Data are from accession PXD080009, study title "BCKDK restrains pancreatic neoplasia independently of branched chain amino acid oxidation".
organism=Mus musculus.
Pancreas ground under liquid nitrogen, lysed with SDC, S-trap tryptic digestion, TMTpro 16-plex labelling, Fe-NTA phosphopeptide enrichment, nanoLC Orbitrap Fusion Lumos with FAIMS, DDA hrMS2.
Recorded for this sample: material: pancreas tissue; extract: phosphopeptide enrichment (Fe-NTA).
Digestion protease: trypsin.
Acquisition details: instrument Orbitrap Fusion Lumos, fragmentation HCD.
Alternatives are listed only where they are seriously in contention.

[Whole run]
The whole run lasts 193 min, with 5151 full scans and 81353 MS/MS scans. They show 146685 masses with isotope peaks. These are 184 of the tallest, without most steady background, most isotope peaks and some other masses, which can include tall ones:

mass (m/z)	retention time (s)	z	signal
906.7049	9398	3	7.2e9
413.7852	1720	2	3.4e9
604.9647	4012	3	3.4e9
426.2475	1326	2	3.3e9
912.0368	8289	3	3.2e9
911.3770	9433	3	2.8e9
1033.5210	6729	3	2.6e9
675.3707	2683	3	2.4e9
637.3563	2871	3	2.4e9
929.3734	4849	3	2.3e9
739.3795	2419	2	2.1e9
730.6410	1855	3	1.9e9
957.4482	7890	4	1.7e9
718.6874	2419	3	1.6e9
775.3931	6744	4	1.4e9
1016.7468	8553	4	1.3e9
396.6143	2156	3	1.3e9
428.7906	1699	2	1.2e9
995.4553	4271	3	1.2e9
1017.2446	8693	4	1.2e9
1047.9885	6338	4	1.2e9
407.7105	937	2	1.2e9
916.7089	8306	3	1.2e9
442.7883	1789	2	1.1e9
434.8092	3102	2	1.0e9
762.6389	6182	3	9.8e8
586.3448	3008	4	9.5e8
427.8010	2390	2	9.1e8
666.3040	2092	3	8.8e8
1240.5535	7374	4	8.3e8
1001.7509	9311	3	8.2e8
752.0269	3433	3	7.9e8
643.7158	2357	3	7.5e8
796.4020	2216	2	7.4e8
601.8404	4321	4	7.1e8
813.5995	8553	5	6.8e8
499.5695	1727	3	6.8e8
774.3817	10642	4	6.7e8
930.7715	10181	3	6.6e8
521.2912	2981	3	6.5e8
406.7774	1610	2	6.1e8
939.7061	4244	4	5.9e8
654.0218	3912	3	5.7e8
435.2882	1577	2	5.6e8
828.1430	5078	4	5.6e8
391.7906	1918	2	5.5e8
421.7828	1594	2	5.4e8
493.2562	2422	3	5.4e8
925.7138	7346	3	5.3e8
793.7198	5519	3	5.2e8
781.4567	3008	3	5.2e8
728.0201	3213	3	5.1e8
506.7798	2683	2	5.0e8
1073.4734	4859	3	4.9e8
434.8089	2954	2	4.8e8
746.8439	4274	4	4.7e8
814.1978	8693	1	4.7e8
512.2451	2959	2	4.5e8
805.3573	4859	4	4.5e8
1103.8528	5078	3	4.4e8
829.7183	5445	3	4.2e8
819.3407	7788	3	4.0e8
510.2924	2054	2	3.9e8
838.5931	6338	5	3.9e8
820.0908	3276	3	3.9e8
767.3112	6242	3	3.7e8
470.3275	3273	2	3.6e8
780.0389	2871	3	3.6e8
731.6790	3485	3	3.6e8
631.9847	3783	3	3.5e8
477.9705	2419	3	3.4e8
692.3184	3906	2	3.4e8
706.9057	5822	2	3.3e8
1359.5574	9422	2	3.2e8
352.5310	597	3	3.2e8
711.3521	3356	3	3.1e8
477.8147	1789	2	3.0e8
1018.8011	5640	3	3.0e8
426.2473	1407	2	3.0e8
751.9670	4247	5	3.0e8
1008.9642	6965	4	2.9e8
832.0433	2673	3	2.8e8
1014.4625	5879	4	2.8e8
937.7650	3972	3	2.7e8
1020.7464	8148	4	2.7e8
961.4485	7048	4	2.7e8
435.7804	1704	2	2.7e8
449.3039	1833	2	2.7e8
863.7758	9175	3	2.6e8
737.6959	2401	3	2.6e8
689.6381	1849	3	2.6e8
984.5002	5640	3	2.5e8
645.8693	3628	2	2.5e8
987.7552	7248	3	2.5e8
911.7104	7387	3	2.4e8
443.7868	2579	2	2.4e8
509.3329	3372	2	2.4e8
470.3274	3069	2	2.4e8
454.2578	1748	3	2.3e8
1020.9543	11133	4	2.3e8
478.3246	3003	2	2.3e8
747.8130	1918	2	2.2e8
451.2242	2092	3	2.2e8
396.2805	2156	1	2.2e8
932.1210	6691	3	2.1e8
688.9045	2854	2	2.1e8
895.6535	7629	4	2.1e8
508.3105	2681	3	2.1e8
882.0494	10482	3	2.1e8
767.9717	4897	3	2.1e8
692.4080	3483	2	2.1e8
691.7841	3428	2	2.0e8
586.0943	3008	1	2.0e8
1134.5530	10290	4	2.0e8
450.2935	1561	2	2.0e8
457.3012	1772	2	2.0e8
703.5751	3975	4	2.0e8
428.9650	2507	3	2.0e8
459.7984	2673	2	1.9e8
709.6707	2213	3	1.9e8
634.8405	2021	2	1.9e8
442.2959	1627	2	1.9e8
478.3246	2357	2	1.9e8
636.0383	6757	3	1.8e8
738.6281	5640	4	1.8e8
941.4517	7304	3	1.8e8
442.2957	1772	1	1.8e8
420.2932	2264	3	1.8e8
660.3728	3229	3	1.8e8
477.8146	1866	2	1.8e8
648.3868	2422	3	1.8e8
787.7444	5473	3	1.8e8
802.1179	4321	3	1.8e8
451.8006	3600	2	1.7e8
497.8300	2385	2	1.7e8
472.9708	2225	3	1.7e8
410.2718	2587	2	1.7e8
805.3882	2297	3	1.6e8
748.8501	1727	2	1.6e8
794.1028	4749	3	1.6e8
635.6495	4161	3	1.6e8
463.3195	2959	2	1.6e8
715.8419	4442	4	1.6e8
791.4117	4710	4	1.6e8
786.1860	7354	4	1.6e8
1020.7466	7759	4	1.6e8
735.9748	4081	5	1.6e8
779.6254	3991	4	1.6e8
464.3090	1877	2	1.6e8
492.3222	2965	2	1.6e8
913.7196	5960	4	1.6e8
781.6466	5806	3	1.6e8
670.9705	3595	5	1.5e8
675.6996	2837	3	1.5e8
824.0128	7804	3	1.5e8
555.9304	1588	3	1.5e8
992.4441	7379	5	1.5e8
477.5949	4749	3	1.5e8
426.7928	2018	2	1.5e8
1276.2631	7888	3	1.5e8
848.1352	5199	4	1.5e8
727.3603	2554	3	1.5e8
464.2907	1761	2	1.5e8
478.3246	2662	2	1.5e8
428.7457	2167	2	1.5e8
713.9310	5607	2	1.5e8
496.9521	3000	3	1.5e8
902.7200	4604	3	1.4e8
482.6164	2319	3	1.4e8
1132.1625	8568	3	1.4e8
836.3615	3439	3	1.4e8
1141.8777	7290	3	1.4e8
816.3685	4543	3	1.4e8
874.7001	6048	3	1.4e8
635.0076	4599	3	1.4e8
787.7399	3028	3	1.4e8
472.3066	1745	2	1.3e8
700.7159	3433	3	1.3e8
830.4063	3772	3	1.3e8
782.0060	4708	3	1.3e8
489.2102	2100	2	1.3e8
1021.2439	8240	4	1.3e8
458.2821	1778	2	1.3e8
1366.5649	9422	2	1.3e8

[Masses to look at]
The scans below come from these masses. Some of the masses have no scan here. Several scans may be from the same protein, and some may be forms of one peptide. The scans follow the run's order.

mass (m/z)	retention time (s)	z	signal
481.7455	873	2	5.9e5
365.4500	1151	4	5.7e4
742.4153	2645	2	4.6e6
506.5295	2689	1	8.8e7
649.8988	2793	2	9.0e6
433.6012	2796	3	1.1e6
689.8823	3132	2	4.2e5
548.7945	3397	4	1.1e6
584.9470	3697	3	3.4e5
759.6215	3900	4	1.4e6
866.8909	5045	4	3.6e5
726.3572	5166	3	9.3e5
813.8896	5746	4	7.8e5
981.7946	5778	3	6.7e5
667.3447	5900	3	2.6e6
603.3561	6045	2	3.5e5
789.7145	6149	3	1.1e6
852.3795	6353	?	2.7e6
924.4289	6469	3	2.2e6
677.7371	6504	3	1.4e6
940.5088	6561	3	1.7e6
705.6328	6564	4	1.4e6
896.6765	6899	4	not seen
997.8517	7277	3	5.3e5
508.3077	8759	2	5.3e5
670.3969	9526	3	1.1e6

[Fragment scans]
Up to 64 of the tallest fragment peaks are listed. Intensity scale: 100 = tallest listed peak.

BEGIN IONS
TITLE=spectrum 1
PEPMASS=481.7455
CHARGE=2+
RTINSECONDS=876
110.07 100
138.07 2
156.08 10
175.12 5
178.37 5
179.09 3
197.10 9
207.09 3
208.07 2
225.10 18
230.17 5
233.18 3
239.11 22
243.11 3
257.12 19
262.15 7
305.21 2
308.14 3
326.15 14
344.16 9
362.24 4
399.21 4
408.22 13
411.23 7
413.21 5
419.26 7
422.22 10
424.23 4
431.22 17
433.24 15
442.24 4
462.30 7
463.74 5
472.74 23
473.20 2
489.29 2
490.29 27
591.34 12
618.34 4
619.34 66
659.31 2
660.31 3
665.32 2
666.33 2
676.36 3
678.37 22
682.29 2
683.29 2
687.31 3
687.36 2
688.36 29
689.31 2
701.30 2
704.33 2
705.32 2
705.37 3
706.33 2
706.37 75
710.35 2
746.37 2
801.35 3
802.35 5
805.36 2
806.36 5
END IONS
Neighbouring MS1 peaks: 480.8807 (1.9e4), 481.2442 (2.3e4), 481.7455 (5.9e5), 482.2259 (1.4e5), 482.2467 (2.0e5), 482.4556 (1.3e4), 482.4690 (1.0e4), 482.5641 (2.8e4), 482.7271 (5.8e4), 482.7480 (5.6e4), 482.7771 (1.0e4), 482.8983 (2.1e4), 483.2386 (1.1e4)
Proposed sequence: (tmtpro)-GGAESHT (0.99)
Fragment ions:
110.07,H immonium
197.10,internal SH-28
207.09,internal SH-18
225.10,internal SH
239.11,y2-18
257.12,y2
305.21,whole tag
326.15,y3-18
344.16,y3
362.24,b1
413.21,b6-18(2+)
419.26,b2
422.22,b6(2+)
462.30,a3
472.74,p-18(2+)
473.20,y4
490.29,b3
591.34,a4
619.34,b4
678.37,a5
688.36,b5-18
706.37,b5

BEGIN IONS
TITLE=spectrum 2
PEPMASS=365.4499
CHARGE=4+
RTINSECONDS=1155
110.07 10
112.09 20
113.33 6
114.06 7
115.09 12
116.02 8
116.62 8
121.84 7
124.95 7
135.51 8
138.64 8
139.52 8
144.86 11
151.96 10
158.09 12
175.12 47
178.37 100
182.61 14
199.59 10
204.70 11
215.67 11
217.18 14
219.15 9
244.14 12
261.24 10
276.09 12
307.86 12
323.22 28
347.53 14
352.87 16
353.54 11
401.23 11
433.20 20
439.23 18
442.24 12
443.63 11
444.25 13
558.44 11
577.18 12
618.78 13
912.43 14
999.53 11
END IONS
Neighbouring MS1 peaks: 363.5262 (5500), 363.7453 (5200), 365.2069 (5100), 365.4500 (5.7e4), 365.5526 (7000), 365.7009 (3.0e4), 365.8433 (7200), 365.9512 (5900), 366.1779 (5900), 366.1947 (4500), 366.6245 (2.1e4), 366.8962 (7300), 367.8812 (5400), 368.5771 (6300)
Proposed sequence: not identified

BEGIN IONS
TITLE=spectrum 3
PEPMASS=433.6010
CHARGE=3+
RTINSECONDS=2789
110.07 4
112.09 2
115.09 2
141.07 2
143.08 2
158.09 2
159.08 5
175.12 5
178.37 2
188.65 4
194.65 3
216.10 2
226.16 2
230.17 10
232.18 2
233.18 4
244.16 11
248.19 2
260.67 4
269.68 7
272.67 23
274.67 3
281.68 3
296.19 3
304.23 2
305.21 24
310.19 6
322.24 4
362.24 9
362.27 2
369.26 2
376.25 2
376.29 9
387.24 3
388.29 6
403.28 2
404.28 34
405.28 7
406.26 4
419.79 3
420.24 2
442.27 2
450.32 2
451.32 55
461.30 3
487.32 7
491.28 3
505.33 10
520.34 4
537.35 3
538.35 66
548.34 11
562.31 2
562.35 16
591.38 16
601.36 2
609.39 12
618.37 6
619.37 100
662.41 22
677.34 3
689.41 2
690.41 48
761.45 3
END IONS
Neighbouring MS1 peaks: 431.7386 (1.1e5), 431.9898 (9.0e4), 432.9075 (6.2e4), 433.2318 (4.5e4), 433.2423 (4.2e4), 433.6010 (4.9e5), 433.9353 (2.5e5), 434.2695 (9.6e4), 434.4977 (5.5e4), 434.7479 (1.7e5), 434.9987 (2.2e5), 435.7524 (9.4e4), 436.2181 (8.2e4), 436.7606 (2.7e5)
Proposed sequence: (tmtpro)-VTGGAASK(tmtpro) (0.99)
Fragment ions:
115.09,internal AA-28
141.07,internal TG-18
143.08,internal AA
159.08,internal TG
216.10,internal TGG
226.16,y1(2+)
260.67,y2-18(2+)
269.68,y2(2+)
296.19,y3-18(2+)
305.21,whole tag
376.29,a1
404.28,b1
451.32,y1
487.32,b2-18
505.33,b2
520.34,y2-18
538.35,y2
562.35,b3
591.38,y3-18
601.36,b4-18
609.39,y3
619.37,b4
662.41,y4-18
690.41,b5
761.45,b6

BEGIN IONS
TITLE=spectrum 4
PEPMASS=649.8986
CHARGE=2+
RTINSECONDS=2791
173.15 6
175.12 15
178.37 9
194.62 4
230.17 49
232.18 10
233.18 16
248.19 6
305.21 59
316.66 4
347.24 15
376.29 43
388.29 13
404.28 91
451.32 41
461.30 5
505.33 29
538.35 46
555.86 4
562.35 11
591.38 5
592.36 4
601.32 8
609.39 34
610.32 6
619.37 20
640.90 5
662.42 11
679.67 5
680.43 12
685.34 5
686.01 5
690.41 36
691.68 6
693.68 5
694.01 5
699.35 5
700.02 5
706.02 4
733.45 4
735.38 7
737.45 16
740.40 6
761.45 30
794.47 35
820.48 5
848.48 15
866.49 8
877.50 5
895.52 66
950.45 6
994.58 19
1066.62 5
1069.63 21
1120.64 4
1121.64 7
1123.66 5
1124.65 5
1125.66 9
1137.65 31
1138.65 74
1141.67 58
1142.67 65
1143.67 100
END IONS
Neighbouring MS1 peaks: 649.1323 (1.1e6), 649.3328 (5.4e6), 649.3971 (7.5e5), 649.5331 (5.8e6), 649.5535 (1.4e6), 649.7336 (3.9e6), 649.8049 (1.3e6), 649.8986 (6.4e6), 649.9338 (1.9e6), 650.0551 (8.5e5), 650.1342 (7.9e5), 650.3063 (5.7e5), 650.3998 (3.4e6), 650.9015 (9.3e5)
The same neutral mass as scan 3, in a different charge state and at about the same time. Shared peaks include that scan's b2, b3, b4, b5, b6, y1, y2 and y3.
Proposed sequence: (tmtpro)-VTGGAASK(tmtpro) (0.99)
Fragment ions:
305.21,whole tag
376.29,a1
404.28,b1
451.32,y1
505.33,b2
538.35,y2
562.35,b3
591.38,y3-18
592.36,y3-17
609.39,y3
619.37,b4
640.90,p-18(2+)
662.42,y4-18
680.43,y4
690.41,b5
733.45,a6
737.45,y5
761.45,b6
794.47,y6
820.48,a7
848.48,b7
877.50,y7-18
895.52,y7

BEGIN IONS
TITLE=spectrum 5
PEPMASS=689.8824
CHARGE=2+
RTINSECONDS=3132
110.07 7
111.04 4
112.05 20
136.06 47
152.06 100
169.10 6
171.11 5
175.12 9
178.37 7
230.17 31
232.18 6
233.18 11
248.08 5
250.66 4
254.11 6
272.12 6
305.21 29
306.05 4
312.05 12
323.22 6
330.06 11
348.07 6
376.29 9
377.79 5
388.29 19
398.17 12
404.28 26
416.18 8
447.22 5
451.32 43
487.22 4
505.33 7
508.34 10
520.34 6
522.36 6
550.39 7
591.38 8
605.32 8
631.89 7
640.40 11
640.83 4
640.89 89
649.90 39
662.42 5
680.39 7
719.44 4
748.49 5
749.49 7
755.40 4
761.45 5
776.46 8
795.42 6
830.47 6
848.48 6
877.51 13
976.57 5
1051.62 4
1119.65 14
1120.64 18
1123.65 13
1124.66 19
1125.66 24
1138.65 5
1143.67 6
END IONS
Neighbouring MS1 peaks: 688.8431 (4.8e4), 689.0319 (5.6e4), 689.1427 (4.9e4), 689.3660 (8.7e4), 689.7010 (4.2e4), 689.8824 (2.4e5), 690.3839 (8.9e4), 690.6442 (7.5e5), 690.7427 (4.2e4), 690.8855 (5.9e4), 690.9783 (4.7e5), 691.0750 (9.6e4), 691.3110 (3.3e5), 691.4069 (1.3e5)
Compared with scan 4, this peptide measures about 79.97 Da heavier. Shared peaks include scan 4's b1, b2, b6 and y1.
Proposed sequence: (tmtpro)-VTGGAAS(ph)K(tmtpro) (0.98)
Fragment ions:
305.21,whole tag
376.29,a1
404.28,b1
451.32,y1
505.33,b2
520.34,y2-98
591.38,y3-98
640.89,p-98(2+)
662.42,y4-98
719.44,y5-98
761.45,b6
776.46,y6-98
830.47,b7-98
877.51,y7-98

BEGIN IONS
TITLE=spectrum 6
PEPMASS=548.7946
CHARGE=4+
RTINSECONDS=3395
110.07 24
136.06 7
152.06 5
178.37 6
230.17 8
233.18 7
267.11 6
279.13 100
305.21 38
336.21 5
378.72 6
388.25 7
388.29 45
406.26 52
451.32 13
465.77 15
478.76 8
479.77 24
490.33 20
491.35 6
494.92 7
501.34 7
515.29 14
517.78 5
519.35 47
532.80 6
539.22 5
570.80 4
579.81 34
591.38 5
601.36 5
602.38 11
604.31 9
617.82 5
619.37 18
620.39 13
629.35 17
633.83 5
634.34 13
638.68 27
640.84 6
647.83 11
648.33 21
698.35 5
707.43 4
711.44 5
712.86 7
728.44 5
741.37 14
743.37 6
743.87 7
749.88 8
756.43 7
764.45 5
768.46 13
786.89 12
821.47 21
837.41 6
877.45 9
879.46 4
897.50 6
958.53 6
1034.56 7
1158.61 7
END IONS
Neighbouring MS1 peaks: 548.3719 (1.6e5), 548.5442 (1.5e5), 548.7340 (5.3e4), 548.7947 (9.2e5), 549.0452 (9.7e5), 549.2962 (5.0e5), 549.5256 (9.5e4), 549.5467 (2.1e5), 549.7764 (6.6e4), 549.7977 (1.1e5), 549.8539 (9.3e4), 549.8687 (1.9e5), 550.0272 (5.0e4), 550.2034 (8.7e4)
Proposed sequence: (tmtpro)-TLTSGGHAEHEGK(tmtpro)PY (0.99)
Fragment ions:
110.07,H immonium
267.11,internal EH
279.13,y2
305.21,whole tag
406.26,b1
479.77,b7(2+)
490.33,internal GK(tmtpro)
491.35,a2
501.34,b2-18
515.29,b8(2+)
517.78,y6(2+)
519.35,b2
570.80,b9-18(2+)
579.81,b9(2+)
601.36,internal EGK(tmtpro)-18
602.38,b3-18
617.82,y8(2+)
619.37,internal EGK(tmtpro)
620.39,b3
638.68,b13(3+)
648.33,b10(2+)
707.43,b4
711.44,y3
712.86,b11(2+)
741.37,b12(2+)
743.37,y11(2+)
743.87,y11(2+)+i
756.43,internal HEGK(tmtpro)
764.45,b5
768.46,y4
786.89,y12(2+)
821.47,b6
837.41,y13(2+)
897.50,y5
958.53,b7
1034.56,y6
1158.61,b9

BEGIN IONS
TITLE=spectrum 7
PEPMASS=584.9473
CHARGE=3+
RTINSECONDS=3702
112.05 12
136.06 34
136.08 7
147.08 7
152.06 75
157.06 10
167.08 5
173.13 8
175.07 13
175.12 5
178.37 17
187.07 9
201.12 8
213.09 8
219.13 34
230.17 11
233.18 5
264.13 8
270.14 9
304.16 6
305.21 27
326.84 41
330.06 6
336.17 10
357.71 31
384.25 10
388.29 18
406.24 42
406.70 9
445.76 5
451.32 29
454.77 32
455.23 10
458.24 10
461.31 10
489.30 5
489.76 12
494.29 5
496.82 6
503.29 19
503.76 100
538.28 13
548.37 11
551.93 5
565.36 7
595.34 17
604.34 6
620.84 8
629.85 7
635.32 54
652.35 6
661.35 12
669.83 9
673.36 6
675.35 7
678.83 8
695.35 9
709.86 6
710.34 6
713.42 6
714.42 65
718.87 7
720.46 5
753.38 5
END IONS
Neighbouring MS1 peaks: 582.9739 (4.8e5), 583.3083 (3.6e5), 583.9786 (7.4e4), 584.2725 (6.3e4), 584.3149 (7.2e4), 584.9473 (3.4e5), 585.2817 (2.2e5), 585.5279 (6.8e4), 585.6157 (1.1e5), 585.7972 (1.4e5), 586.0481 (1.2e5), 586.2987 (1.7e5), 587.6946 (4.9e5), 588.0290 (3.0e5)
Proposed sequence: (tmtpro)-RPSS(ph)PPPPSC(cam)SSL (0.85); else (tmtpro)-RPS(ph)SPPPPSC(cam)SSL (0.10)
Fragment ions (first sequence):
147.08,internal SS-28
157.06,internal SS-18
175.07,internal SS
201.12,y2-18
219.13,y2
305.21,whole tag
357.71,b4-98(2+)
406.24,b5-98(2+)
406.70,b4(2+)
454.77,b6-98(2+)
455.23,b5(2+)
461.31,b1
503.29,b7-98(2+)
503.76,b6(2+)
595.34,b9-98(2+)
635.32,b9-18(2+)
675.35,b10-98(2+)
714.42,b4-98
718.87,b11-98(2+)

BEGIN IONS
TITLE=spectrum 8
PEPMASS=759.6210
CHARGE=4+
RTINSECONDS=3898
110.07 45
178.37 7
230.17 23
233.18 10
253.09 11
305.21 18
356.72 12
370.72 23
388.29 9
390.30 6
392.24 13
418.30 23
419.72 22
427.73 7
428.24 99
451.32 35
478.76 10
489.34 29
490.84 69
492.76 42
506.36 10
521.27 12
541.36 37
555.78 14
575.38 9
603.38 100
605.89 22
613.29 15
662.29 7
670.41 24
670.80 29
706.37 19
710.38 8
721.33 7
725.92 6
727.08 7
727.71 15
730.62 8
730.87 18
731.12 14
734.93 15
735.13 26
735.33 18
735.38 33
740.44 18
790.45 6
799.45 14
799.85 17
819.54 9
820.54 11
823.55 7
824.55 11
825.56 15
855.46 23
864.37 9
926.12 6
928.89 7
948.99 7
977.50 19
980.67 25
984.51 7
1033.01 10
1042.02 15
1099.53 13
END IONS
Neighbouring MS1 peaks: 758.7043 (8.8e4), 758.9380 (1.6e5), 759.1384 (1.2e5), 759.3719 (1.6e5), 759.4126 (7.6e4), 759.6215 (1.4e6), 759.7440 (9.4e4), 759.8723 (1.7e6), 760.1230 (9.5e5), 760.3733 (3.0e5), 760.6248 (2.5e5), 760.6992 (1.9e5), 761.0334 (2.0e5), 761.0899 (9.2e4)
Proposed sequence: (tmtpro)-LANHDEGS(ph)DDEEEETPK(tmtpro)K(tmtpro) (0.99)
Fragment ions:
110.07,H immonium
253.09,internal HD
305.21,whole tag
370.72,b4(2+)
390.30,a1
418.30,b1
419.72,b5-17(2+)
428.24,b5(2+)
451.32,y1
489.34,b2
490.84,y3(2+)
492.76,b6(2+)
521.27,b7(2+)
541.36,y4(2+)
555.78,b8-98(2+)
575.38,a3
603.38,b3
605.89,y5(2+)
613.29,b9-98(2+)
670.41,y6(2+)
670.80,b10-98(2+)
725.92,y7-18(2+)
734.93,y7(2+)
735.13,p-98(4+)
735.33,b11-98(2+)
735.38,p-98(4+)+i
740.44,b4
790.45,y8-18(2+)
799.45,y8(2+)
799.85,b12-98(2+)
855.46,b5
864.37,b13-98(2+)
928.89,b14-98(2+)
948.99,y11-98(2+)
977.50,y12-98(2+)
980.67,y3
984.51,b6
1042.02,y13-98(2+)
1099.53,y14-98(2+)

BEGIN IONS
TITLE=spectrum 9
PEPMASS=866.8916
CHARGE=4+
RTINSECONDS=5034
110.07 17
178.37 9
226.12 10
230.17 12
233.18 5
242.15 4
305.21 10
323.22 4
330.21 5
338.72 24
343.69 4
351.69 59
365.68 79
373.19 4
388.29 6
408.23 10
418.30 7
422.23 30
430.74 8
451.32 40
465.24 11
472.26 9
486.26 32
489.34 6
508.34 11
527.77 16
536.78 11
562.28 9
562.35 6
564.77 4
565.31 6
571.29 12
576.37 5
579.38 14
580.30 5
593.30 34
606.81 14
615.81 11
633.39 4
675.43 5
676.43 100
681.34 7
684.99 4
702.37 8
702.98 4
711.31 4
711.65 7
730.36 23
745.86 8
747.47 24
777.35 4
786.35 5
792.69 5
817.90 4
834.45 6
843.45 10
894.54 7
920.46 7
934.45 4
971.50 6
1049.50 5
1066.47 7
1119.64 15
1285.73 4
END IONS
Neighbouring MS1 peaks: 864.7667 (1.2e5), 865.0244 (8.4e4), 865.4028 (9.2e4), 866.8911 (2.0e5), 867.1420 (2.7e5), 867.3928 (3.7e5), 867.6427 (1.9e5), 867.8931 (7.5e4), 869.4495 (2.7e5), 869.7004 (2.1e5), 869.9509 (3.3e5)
Proposed sequence: (tmtpro)-C(cam)QHLQTSAMETS(ph)RS(ph)PS(ph)PQFAPQK(tmtpro) (0.60); else (tmtpro)-C(cam)QHLQTSAMET(ph)SRS(ph)PS(ph)PQFAPQK(tmtpro) (0.25); else (tmtpro)-C(cam)QHLQTSAMET(ph)S(ph)RSPS(ph)PQFAPQK(tmtpro) (0.05)
Fragment ions (first sequence):
110.07,H immonium
226.12,internal PQ
242.15,internal LQ
305.21,whole tag
330.21,y3-17(2+)
338.72,y3(2+)
365.68,b3(2+)
373.19,internal PQF
422.23,b4(2+)
451.32,y1
465.24,b1
486.26,b5(2+)
527.77,b6-18(2+)
536.78,b6(2+)
562.35,y2-17
565.31,a2
571.29,b7-18(2+)
579.38,y2
580.30,b7(2+)
593.30,b2
606.81,b8-18(2+)
615.81,b8(2+)
676.43,y3
681.34,b9(2+)
702.37,a3
730.36,b3
745.86,b10(2+)
747.47,y4
843.45,b4
894.54,y5
971.50,b5
1119.64,y7
1285.73,y9-98

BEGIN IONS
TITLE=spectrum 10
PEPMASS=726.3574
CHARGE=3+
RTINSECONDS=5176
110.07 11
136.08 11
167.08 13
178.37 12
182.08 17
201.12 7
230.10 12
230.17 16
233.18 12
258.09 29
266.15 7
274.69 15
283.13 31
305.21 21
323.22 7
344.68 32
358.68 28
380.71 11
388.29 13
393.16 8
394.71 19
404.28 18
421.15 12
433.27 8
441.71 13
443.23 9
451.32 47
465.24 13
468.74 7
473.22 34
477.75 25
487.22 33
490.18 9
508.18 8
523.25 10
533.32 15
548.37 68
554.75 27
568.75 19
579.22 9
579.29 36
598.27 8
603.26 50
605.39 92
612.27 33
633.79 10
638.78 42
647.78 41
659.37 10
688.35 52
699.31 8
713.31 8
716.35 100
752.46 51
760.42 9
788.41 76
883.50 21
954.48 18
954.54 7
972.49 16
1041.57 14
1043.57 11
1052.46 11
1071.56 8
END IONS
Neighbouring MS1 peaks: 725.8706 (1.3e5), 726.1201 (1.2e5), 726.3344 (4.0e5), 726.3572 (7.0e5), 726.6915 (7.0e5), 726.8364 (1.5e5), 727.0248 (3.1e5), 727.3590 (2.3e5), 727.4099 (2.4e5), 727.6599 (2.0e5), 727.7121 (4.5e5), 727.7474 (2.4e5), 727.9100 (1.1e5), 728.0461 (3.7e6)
Proposed sequence: (tmtpro)-C(cam)NHPC(cam)YSAMFGPK(tmtpro) (0.99)
Fragment ions:
110.07,H immonium
136.08,Y immonium
230.10,internal PC(cam)-28
258.09,internal PC(cam)
274.69,y2(2+)
305.21,whole tag
358.68,b3(2+)
421.15,internal PC(cam)Y
451.32,y1
465.24,b1
487.22,b5(2+)
508.18,internal PC(cam)YS
548.37,y2
568.75,b6(2+)
579.22,internal PC(cam)YSA
579.29,b2
603.26,b7-18(2+)
605.39,y3
612.27,b7(2+)
638.78,b8-18(2+)
647.78,b8(2+)
688.35,a3
699.31,b3-17
713.31,b9(2+)
716.35,b3
752.46,y4
883.50,y5
954.54,y6
1041.57,y7

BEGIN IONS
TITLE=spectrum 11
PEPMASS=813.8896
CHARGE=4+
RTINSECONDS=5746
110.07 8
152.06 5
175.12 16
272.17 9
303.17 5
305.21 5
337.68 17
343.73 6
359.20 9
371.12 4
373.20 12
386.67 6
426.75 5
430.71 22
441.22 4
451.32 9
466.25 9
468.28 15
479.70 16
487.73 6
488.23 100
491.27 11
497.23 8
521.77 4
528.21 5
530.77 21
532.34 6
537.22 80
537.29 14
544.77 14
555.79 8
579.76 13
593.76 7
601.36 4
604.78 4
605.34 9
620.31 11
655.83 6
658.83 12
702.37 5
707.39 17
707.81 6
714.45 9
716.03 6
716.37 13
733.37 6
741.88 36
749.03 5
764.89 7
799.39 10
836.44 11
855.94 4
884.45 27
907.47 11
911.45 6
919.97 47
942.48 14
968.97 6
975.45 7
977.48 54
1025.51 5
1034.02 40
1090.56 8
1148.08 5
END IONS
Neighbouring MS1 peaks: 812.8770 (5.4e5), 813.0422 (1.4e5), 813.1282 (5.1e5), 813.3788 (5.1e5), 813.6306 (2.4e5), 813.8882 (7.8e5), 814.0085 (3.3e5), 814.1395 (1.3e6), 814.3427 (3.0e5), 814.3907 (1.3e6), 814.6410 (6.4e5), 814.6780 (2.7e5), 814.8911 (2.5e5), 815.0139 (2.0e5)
Proposed sequence: (tmtpro)-YHS(ph)ADDILDAGLDQQQRPQYIHER (0.99)
Fragment ions:
110.07,H immonium
175.12,y1
303.17,b2(2+)
305.21,whole tag
337.68,b3-98(2+)
373.20,b4-98(2+)
386.67,b3(2+)
430.71,b5-98(2+)
441.22,y3
468.28,b1
479.70,b5(2+)
488.23,b6-98(2+)
528.21,b6-18(2+)
537.22,b6(2+)
544.77,b7-98(2+)
593.76,b7(2+)
605.34,b2
658.83,b9-98(2+)
707.81,b9(2+)
733.37,y11-17(2+)
741.88,y11(2+)
799.39,y12(2+)
855.94,y13(2+)
884.45,y14(2+)
911.45,y15-17(2+)
919.97,y15(2+)
942.48,y7
968.97,y16-17(2+)
975.45,b6-98
977.48,y16(2+)
1025.51,y17-17(2+)
1034.02,y17(2+)
1090.56,y18(2+)
1148.08,y19(2+)

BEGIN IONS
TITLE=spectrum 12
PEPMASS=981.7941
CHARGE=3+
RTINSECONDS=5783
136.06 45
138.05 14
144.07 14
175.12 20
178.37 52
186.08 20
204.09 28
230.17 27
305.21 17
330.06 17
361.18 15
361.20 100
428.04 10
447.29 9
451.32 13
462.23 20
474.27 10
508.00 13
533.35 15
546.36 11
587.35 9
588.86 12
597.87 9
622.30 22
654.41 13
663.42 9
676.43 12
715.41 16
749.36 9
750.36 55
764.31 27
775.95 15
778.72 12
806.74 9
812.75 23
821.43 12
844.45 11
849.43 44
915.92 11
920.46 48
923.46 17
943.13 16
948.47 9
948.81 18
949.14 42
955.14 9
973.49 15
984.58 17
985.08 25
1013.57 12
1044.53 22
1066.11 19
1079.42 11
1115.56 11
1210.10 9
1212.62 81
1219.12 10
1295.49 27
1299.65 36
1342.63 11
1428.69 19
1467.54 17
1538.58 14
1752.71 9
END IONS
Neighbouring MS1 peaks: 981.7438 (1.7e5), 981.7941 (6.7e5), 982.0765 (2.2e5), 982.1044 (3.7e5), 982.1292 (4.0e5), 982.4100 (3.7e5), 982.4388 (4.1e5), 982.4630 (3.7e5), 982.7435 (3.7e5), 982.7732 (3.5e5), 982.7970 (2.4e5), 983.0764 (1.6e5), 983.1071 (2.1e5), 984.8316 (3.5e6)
Proposed sequence: (tmtpro)-S(ph)K(tmtpro)STVTLAGDSEAEDC(cam)AGDWR (0.50); else (tmtpro)-SK(tmtpro)S(ph)TVTLAGDSEAEDC(cam)AGDWR (0.45)
Fragment ions (first sequence):
175.12,y1
305.21,whole tag
361.20,y2
447.29,b3-98(2+)
597.87,b6-98(2+)
654.41,b7-98(2+)
764.31,y6
775.95,b10-98(2+)
949.14,p-98(3+)
1079.42,y9
1295.49,y11
1467.54,y13
1538.58,y14
1752.71,y16

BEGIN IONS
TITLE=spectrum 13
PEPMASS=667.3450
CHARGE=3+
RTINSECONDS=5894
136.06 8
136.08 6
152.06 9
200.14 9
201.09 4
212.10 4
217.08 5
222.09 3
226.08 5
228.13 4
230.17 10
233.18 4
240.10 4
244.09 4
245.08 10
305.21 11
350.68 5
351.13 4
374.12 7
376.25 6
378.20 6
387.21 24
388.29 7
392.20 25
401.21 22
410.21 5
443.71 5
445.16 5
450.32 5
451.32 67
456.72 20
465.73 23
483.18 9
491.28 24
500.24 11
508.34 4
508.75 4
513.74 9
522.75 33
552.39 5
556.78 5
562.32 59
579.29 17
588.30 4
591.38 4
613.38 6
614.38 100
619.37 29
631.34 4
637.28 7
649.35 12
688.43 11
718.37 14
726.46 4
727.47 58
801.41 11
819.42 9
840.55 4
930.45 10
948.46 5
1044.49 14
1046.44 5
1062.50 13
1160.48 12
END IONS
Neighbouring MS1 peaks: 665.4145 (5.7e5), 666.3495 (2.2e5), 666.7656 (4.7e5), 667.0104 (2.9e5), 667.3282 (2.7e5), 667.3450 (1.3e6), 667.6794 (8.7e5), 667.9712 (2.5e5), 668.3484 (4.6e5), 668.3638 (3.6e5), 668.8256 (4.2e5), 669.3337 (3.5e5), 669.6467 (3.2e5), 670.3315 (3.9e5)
Proposed sequence: (tmtpro)-ADASS(ph)TENILYK(tmtpro) (0.80); else (tmtpro)-ADASST(ph)ENILYK(tmtpro) (0.20)
Fragment ions (first sequence):
136.08,Y immonium
200.14,internal NI-28
226.08,internal EN-18
228.13,internal NI
244.09,internal EN
305.21,whole tag
376.25,b1
451.32,y1
491.28,b2
562.32,b3
614.38,y2
631.34,b4-18
649.35,b4
718.37,b5-98
727.47,y3
819.42,b6-98
840.55,y4
948.46,b7-98
1046.44,b7
1062.50,b8-98
1160.48,b8

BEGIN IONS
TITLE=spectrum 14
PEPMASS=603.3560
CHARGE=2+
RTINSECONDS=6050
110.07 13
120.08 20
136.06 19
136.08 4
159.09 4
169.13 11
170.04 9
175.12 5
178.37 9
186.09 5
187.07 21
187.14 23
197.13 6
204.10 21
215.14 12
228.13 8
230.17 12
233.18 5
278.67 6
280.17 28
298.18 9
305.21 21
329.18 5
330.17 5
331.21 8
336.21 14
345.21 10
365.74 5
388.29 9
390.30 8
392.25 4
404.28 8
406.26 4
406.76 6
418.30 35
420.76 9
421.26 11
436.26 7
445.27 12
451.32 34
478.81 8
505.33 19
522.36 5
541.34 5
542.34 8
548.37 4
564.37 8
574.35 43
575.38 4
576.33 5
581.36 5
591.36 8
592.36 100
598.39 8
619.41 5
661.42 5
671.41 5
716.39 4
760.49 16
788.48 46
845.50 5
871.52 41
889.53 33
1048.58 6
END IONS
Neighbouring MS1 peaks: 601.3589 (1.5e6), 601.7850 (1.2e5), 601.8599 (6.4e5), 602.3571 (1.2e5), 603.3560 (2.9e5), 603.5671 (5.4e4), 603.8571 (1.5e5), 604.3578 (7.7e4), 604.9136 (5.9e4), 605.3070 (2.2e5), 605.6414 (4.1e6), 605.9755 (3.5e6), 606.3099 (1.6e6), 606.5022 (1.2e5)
Proposed sequence: (tmtpro)-LSSPVTLNA (0.99)
Fragment ions:
169.13,internal PV-28
186.09,y2-18
187.07,y2-17
187.14,internal TL-28
197.13,internal PV
204.10,y2
215.14,internal TL
228.13,internal LN
280.17,internal PVT-18
298.18,internal PVT
305.21,whole tag
329.18,internal TLN
390.30,a1
418.30,b1
505.33,b2
564.37,a3
574.35,b3-18
592.36,b3
671.41,b4-18
760.49,a5
788.48,b5
871.52,b6-18
889.53,b6

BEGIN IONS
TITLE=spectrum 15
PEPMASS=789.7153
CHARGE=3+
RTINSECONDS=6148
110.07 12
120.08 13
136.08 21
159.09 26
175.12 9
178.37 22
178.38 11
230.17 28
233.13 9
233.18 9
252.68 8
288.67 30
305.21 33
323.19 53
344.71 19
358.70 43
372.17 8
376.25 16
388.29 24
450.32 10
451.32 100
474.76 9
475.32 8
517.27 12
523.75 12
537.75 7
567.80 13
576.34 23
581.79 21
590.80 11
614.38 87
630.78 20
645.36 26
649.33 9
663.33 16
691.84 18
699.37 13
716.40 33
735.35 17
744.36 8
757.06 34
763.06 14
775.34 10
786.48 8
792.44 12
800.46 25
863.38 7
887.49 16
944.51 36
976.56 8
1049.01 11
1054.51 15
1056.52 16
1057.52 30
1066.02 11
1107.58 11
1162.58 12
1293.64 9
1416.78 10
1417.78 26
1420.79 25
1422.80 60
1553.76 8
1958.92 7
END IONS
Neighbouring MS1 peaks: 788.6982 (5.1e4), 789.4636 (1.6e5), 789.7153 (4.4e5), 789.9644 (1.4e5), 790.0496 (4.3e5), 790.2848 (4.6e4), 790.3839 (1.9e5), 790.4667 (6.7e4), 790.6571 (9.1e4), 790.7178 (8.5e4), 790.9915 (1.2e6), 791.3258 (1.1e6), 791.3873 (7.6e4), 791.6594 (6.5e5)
Proposed sequence: (tmtpro)-RDS(ph)APYGEYGSWYK(tmtpro) (0.99)
Fragment ions:
136.08,Y immonium
159.09,W immonium
288.67,b2(2+)
305.21,whole tag
323.19,b3-98(2+)
358.70,b4-98(2+)
372.17,b3(2+)
451.32,y1
517.27,b7-98(2+)
537.75,b6(2+)
576.34,b2
581.79,b8-98(2+)
614.38,y2
630.78,b8(2+)
645.36,b3-98
663.33,b9-98(2+)
691.84,b10-98(2+)
716.40,b4-98
735.35,b11-98(2+)
757.06,p-98(3+)
775.34,b11-18(2+)
800.46,y3
887.49,y4
944.51,y5
1107.58,y6
1162.58,b8-98
1293.64,y8
1553.76,y10

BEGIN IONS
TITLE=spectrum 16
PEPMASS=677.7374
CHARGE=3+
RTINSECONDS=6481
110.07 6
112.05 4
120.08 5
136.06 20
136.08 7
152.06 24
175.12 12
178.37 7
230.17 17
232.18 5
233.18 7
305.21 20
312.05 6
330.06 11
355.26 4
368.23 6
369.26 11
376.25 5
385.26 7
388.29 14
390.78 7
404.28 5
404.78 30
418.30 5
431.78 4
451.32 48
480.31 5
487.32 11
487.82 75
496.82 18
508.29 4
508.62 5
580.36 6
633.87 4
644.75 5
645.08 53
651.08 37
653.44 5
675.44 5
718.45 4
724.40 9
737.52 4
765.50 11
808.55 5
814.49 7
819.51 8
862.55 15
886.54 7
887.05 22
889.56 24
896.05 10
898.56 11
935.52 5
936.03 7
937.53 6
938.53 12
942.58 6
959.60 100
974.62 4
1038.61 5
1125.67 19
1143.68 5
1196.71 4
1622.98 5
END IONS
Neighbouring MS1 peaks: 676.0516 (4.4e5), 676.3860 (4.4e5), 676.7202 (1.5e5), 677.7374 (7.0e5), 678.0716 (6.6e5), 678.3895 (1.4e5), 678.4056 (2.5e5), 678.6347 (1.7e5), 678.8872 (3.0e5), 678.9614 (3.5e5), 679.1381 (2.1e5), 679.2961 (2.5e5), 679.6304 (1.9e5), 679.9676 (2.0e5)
Proposed sequence: (tmtpro)-K(tmtpro)APS(ph)PPPLGLPLR (0.99)
Fragment ions:
175.12,y1
305.21,whole tag
368.23,y3-17
369.26,b1(2+)
385.26,y3
404.78,b2(2+)
431.78,y8(2+)
480.31,y9(2+)
487.82,b4-98(2+)
645.08,p-98(3+)
718.45,b9-98(2+)
737.52,b1
765.50,y7
808.55,b2
862.55,y8
942.58,y9-17
959.60,y9
974.62,b4-98
1125.67,y11-98
1196.71,y12-98

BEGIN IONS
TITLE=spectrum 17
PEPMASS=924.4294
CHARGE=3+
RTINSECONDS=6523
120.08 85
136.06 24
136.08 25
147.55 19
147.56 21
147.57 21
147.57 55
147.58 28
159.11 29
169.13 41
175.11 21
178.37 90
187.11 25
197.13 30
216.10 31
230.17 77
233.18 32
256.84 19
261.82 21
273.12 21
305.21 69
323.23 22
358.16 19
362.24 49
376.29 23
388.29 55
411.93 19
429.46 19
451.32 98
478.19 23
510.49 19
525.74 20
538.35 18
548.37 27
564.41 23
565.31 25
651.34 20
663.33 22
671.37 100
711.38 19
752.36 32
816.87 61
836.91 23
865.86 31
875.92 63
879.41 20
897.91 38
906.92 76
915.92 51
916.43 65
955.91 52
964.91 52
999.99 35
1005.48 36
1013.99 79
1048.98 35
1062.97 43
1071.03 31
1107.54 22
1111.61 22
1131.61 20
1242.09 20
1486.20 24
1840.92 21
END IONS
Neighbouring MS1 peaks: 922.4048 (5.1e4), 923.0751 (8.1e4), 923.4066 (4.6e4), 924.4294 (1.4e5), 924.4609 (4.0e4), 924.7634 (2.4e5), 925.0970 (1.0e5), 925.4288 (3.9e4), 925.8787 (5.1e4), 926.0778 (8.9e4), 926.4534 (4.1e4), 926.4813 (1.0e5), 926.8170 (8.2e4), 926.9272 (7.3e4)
Proposed sequence: none found

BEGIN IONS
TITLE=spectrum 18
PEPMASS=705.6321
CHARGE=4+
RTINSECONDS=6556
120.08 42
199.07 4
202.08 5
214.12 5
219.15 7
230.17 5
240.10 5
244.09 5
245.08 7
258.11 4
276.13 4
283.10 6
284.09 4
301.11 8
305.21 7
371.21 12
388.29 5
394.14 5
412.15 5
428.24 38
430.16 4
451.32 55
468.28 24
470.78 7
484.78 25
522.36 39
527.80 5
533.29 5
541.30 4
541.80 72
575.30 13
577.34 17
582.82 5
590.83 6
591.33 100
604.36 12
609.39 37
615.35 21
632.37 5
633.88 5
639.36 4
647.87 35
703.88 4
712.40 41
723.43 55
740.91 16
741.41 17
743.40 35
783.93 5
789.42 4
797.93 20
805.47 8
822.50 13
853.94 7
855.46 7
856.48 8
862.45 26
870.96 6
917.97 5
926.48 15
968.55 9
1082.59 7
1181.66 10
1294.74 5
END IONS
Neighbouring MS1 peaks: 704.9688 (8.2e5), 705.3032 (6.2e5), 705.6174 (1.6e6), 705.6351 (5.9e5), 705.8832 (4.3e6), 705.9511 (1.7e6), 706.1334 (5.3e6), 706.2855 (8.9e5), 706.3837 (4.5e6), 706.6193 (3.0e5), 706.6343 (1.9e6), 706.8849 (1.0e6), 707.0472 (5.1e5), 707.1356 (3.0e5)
Proposed sequence: (tmtpro)-LGEHNINVLEGNEQFIDAAK(tmtpro) (0.99)
Fragment ions:
120.08,F immonium
214.12,internal NV
240.10,internal EQ-18
244.09,internal NE
258.11,internal EQ
276.13,internal QF
283.10,internal EGN-18
301.11,internal EGN
305.21,whole tag
371.21,b4(2+)
428.24,b5(2+)
430.16,internal EGNE
451.32,y1
484.78,b6(2+)
522.36,y2
533.29,b7-17(2+)
541.80,b7(2+)
582.82,b8-17(2+)
591.33,b8(2+)
604.36,b3
639.36,b9-17(2+)
647.87,b9(2+)
703.88,b10-17(2+)
712.40,b10(2+)
740.91,b11(2+)
741.41,b4
789.42,b12-17(2+)
797.93,b12(2+)
853.94,b13-17(2+)
855.46,b5
862.45,b13(2+)
917.97,b14-17(2+)
926.48,b14(2+)
968.55,b6
1082.59,b7
1181.66,b8
1294.74,b9

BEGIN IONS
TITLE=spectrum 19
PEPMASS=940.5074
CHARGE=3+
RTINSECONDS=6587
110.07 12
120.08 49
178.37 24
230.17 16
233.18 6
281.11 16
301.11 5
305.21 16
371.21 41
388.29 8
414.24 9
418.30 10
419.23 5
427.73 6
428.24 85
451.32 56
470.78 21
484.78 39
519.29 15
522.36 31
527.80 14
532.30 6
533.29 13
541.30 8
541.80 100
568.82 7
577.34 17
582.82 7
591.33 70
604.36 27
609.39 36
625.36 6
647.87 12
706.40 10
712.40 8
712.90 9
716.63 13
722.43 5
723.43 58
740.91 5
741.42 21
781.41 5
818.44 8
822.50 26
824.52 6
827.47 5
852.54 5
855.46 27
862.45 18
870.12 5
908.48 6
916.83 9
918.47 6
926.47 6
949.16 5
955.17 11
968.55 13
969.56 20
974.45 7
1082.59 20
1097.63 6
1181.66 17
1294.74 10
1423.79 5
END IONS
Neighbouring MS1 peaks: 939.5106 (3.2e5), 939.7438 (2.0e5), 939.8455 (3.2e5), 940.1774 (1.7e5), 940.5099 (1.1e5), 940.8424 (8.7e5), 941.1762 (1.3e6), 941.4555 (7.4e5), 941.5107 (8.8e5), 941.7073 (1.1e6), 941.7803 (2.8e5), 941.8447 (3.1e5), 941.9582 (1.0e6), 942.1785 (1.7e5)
Same neutral mass as scan 18, in a different charge state. Shared peaks include scan 18's b9, b9(2+), b10(2+), b11(2+), b13(2+), b14(2+), y1 and y2.
Proposed sequence: (tmtpro)-LGEHNINVLEGNEQFIDAAK(tmtpro) (0.99)
Fragment ions:
110.07,H immonium
120.08,F immonium
301.11,internal EGN
305.21,whole tag
371.21,b4(2+)
418.30,b1
419.23,b5-18(2+)
428.24,b5(2+)
451.32,y1
484.78,b6(2+)
522.36,y2
533.29,b7-17(2+)
541.80,b7(2+)
582.82,b8-17(2+)
591.33,b8(2+)
604.36,b3
647.87,b9(2+)
712.40,b10(2+)
712.90,b10(2+)+i
740.91,b11(2+)
741.42,b4
827.47,a5
855.46,b5
862.45,b13(2+)
926.47,b14(2+)
968.55,b6
1082.59,b7
1181.66,b8
1294.74,b9
1423.79,b10

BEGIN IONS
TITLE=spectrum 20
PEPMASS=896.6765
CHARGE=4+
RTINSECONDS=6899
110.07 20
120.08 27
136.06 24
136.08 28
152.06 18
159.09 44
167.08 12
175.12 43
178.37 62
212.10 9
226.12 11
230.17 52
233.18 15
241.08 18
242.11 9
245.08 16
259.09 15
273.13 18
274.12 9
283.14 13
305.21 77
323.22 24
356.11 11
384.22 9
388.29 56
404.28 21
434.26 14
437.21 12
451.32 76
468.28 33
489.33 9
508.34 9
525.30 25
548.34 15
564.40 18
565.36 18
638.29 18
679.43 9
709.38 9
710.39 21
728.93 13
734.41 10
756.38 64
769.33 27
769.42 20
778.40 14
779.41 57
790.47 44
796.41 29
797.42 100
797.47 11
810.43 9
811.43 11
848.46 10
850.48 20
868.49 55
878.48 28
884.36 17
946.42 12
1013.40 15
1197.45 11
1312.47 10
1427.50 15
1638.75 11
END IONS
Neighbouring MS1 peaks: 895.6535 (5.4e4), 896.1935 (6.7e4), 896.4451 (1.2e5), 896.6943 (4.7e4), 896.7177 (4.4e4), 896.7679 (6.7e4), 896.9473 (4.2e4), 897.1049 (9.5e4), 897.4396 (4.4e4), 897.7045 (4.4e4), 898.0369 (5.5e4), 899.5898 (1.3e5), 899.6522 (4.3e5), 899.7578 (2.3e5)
Proposed sequence: unidentified

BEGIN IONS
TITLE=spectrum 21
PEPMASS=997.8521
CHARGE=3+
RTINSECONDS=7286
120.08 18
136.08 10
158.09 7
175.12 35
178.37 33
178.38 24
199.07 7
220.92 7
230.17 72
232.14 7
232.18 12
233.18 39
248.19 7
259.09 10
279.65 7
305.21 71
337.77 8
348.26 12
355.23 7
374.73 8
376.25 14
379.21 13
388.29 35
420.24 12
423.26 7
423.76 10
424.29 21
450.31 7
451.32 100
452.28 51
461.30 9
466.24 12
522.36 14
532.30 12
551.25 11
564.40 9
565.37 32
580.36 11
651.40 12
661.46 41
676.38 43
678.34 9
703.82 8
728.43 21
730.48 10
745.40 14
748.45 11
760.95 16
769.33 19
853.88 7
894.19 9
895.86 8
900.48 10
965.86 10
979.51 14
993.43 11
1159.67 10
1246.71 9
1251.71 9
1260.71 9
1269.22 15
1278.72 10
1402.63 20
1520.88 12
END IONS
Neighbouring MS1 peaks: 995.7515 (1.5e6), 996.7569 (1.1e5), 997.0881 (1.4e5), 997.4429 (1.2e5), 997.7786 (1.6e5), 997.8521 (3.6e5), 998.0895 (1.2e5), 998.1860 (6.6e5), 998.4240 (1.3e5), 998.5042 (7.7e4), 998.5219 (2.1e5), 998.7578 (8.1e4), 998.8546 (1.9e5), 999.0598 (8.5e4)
Proposed sequence: (tmtpro)-FLYGDEEEDIK(tmtpro)SES(ph)PLK(tmtpro) (0.95)
Fragment ions:
120.08,F immonium
136.08,Y immonium
305.21,whole tag
424.29,a1
451.32,y1
452.28,b1
564.40,y2
565.37,b2
661.46,y3
728.43,b3
730.48,y4-98
748.45,internal DIK(tmtpro)S
900.48,b5
1402.63,b9

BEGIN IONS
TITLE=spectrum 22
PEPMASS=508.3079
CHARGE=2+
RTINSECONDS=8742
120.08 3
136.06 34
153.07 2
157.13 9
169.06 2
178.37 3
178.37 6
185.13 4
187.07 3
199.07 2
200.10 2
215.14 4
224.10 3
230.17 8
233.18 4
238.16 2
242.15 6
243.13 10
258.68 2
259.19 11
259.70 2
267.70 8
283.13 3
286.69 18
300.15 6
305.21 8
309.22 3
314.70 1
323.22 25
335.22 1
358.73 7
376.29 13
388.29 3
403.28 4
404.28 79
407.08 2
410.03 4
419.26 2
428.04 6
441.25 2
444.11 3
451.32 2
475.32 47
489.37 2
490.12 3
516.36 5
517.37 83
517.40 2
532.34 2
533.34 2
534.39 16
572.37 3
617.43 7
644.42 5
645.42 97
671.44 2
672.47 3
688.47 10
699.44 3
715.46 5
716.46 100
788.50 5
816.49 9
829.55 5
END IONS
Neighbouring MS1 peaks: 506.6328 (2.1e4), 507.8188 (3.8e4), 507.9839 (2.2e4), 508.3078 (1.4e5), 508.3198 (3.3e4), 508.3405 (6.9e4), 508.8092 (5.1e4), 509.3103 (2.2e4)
Proposed sequence: unassigned

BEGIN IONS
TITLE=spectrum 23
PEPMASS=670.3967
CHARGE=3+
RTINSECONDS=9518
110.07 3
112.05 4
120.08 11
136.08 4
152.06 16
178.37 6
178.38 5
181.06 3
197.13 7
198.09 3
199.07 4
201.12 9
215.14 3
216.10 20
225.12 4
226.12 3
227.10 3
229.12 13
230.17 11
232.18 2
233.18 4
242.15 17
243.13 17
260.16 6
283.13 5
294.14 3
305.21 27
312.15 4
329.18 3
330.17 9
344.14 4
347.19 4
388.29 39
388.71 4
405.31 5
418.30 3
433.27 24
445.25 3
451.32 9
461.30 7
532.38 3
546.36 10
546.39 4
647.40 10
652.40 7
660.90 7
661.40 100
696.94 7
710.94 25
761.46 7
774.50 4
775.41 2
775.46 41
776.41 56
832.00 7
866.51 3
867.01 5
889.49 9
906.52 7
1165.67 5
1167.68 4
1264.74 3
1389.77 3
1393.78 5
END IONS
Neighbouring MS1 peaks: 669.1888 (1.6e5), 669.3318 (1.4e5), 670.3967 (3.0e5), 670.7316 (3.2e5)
Proposed sequence: (tmtpro)-QLDDLK(tmtpro)VELSQL (0.99)
Fragment ions:
198.09,internal SQ-18
201.12,internal LS
216.10,internal SQ
229.12,internal LD
242.15,y2-18
243.13,y2-17
260.16,y2
305.21,whole tag
329.18,y3-18
330.17,y3-17
344.14,internal LDD
347.19,y3
433.27,b1
532.38,internal K(tmtpro)V
546.36,b2
546.39,internal LK(tmtpro)
652.40,b6-18(2+)
661.40,b6(2+)
710.94,b7(2+)
774.50,internal LK(tmtpro)VE
775.46,b8(2+)
776.41,b4
832.00,b9(2+)
866.51,b10-18(2+)
867.01,b10-18(2+)+i
889.49,b5

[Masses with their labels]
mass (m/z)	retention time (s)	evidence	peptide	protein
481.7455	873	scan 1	(tmtpro)-GGAESHT	Crip1
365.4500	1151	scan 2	no label	-
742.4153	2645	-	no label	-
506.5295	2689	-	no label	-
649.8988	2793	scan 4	(tmtpro)-VTGGAASK(tmtpro)	Rpl35
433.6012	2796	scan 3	(tmtpro)-VTGGAASK(tmtpro)	Rpl35
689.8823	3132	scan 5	(tmtpro)-VTGGAAS(ph)K(tmtpro)	Rpl35
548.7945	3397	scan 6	(tmtpro)-TLTSGGHAEHEGK(tmtpro)PY	Crip1
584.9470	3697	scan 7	(tmtpro)-RPSS(ph)PPPPSC(cam)SSL (site uncertain)	Znf318
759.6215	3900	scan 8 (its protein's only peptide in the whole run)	(tmtpro)-LANHDEGS(ph)DDEEEETPK(tmtpro)K(tmtpro)	Cc2d1a (rests on one peptide)
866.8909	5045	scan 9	(tmtpro)-C(cam)QHLQTSAMETS(ph)RS(ph)PS(ph)PQFAPQK(tmtpro) (site uncertain)	Shroom2
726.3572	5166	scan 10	(tmtpro)-C(cam)NHPC(cam)YSAMFGPK(tmtpro)	Crip1
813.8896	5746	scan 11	(tmtpro)-YHS(ph)ADDILDAGLDQQQRPQYIHER	Shroom2
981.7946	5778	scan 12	(tmtpro)-S(ph)K(tmtpro)STVTLAGDSEAEDC(cam)AGDWR (site uncertain)	Shroom2
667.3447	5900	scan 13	(tmtpro)-ADASS(ph)TENILYK(tmtpro) (site uncertain)	Shroom2
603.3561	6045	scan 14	(tmtpro)-LSSPVTLNA	Prss1
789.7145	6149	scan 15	(tmtpro)-RDS(ph)APYGEYGSWYK(tmtpro)	Klc2
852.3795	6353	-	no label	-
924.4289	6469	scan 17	no label	-
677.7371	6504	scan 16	(tmtpro)-K(tmtpro)APS(ph)PPPLGLPLR	Shroom2
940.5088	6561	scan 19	(tmtpro)-LGEHNINVLEGNEQFIDAAK(tmtpro)	Prss1
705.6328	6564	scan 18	(tmtpro)-LGEHNINVLEGNEQFIDAAK(tmtpro)	Prss1
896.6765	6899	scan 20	no label	-
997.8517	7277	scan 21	(tmtpro)-FLYGDEEEDIK(tmtpro)SES(ph)PLK(tmtpro)	Znf318
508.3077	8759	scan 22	no label	-
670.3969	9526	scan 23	(tmtpro)-QLDDLK(tmtpro)VELSQL	Rpl35

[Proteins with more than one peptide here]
- Scans 1, 6 and 10: 3 peptides of Cysteine-rich protein 1 (Crip1, P63254). These scans cover residues 37-64 and 69-75 of its 77 residues.
- Scans 3, 4, 5 and 23: 2 peptides of Large ribosomal subunit protein uL29 (Rpl35, Q6ZWV7). These scans cover residues 20-31 and 36-43 of its 123 residues.
- Scans 7 and 21: 2 peptides of Zinc finger protein 318 (Znf318, Q99PP2). These scans cover residues 38-50 and 567-583 of its 2237 residues.
- Scans 9, 11, 12, 13 and 16: 5 peptides of Protein Shroom2 (Shroom2, A2ALU4). These scans cover residues 232-243, 315-327, 666-686, 933-956 and 1028-1050 of its 1481 residues.
- Scans 14, 18 and 19: 2 peptides of trypsin (Prss1, Q9Z1R9). These scans cover residues 73-92 and 113-121 of its 246 residues.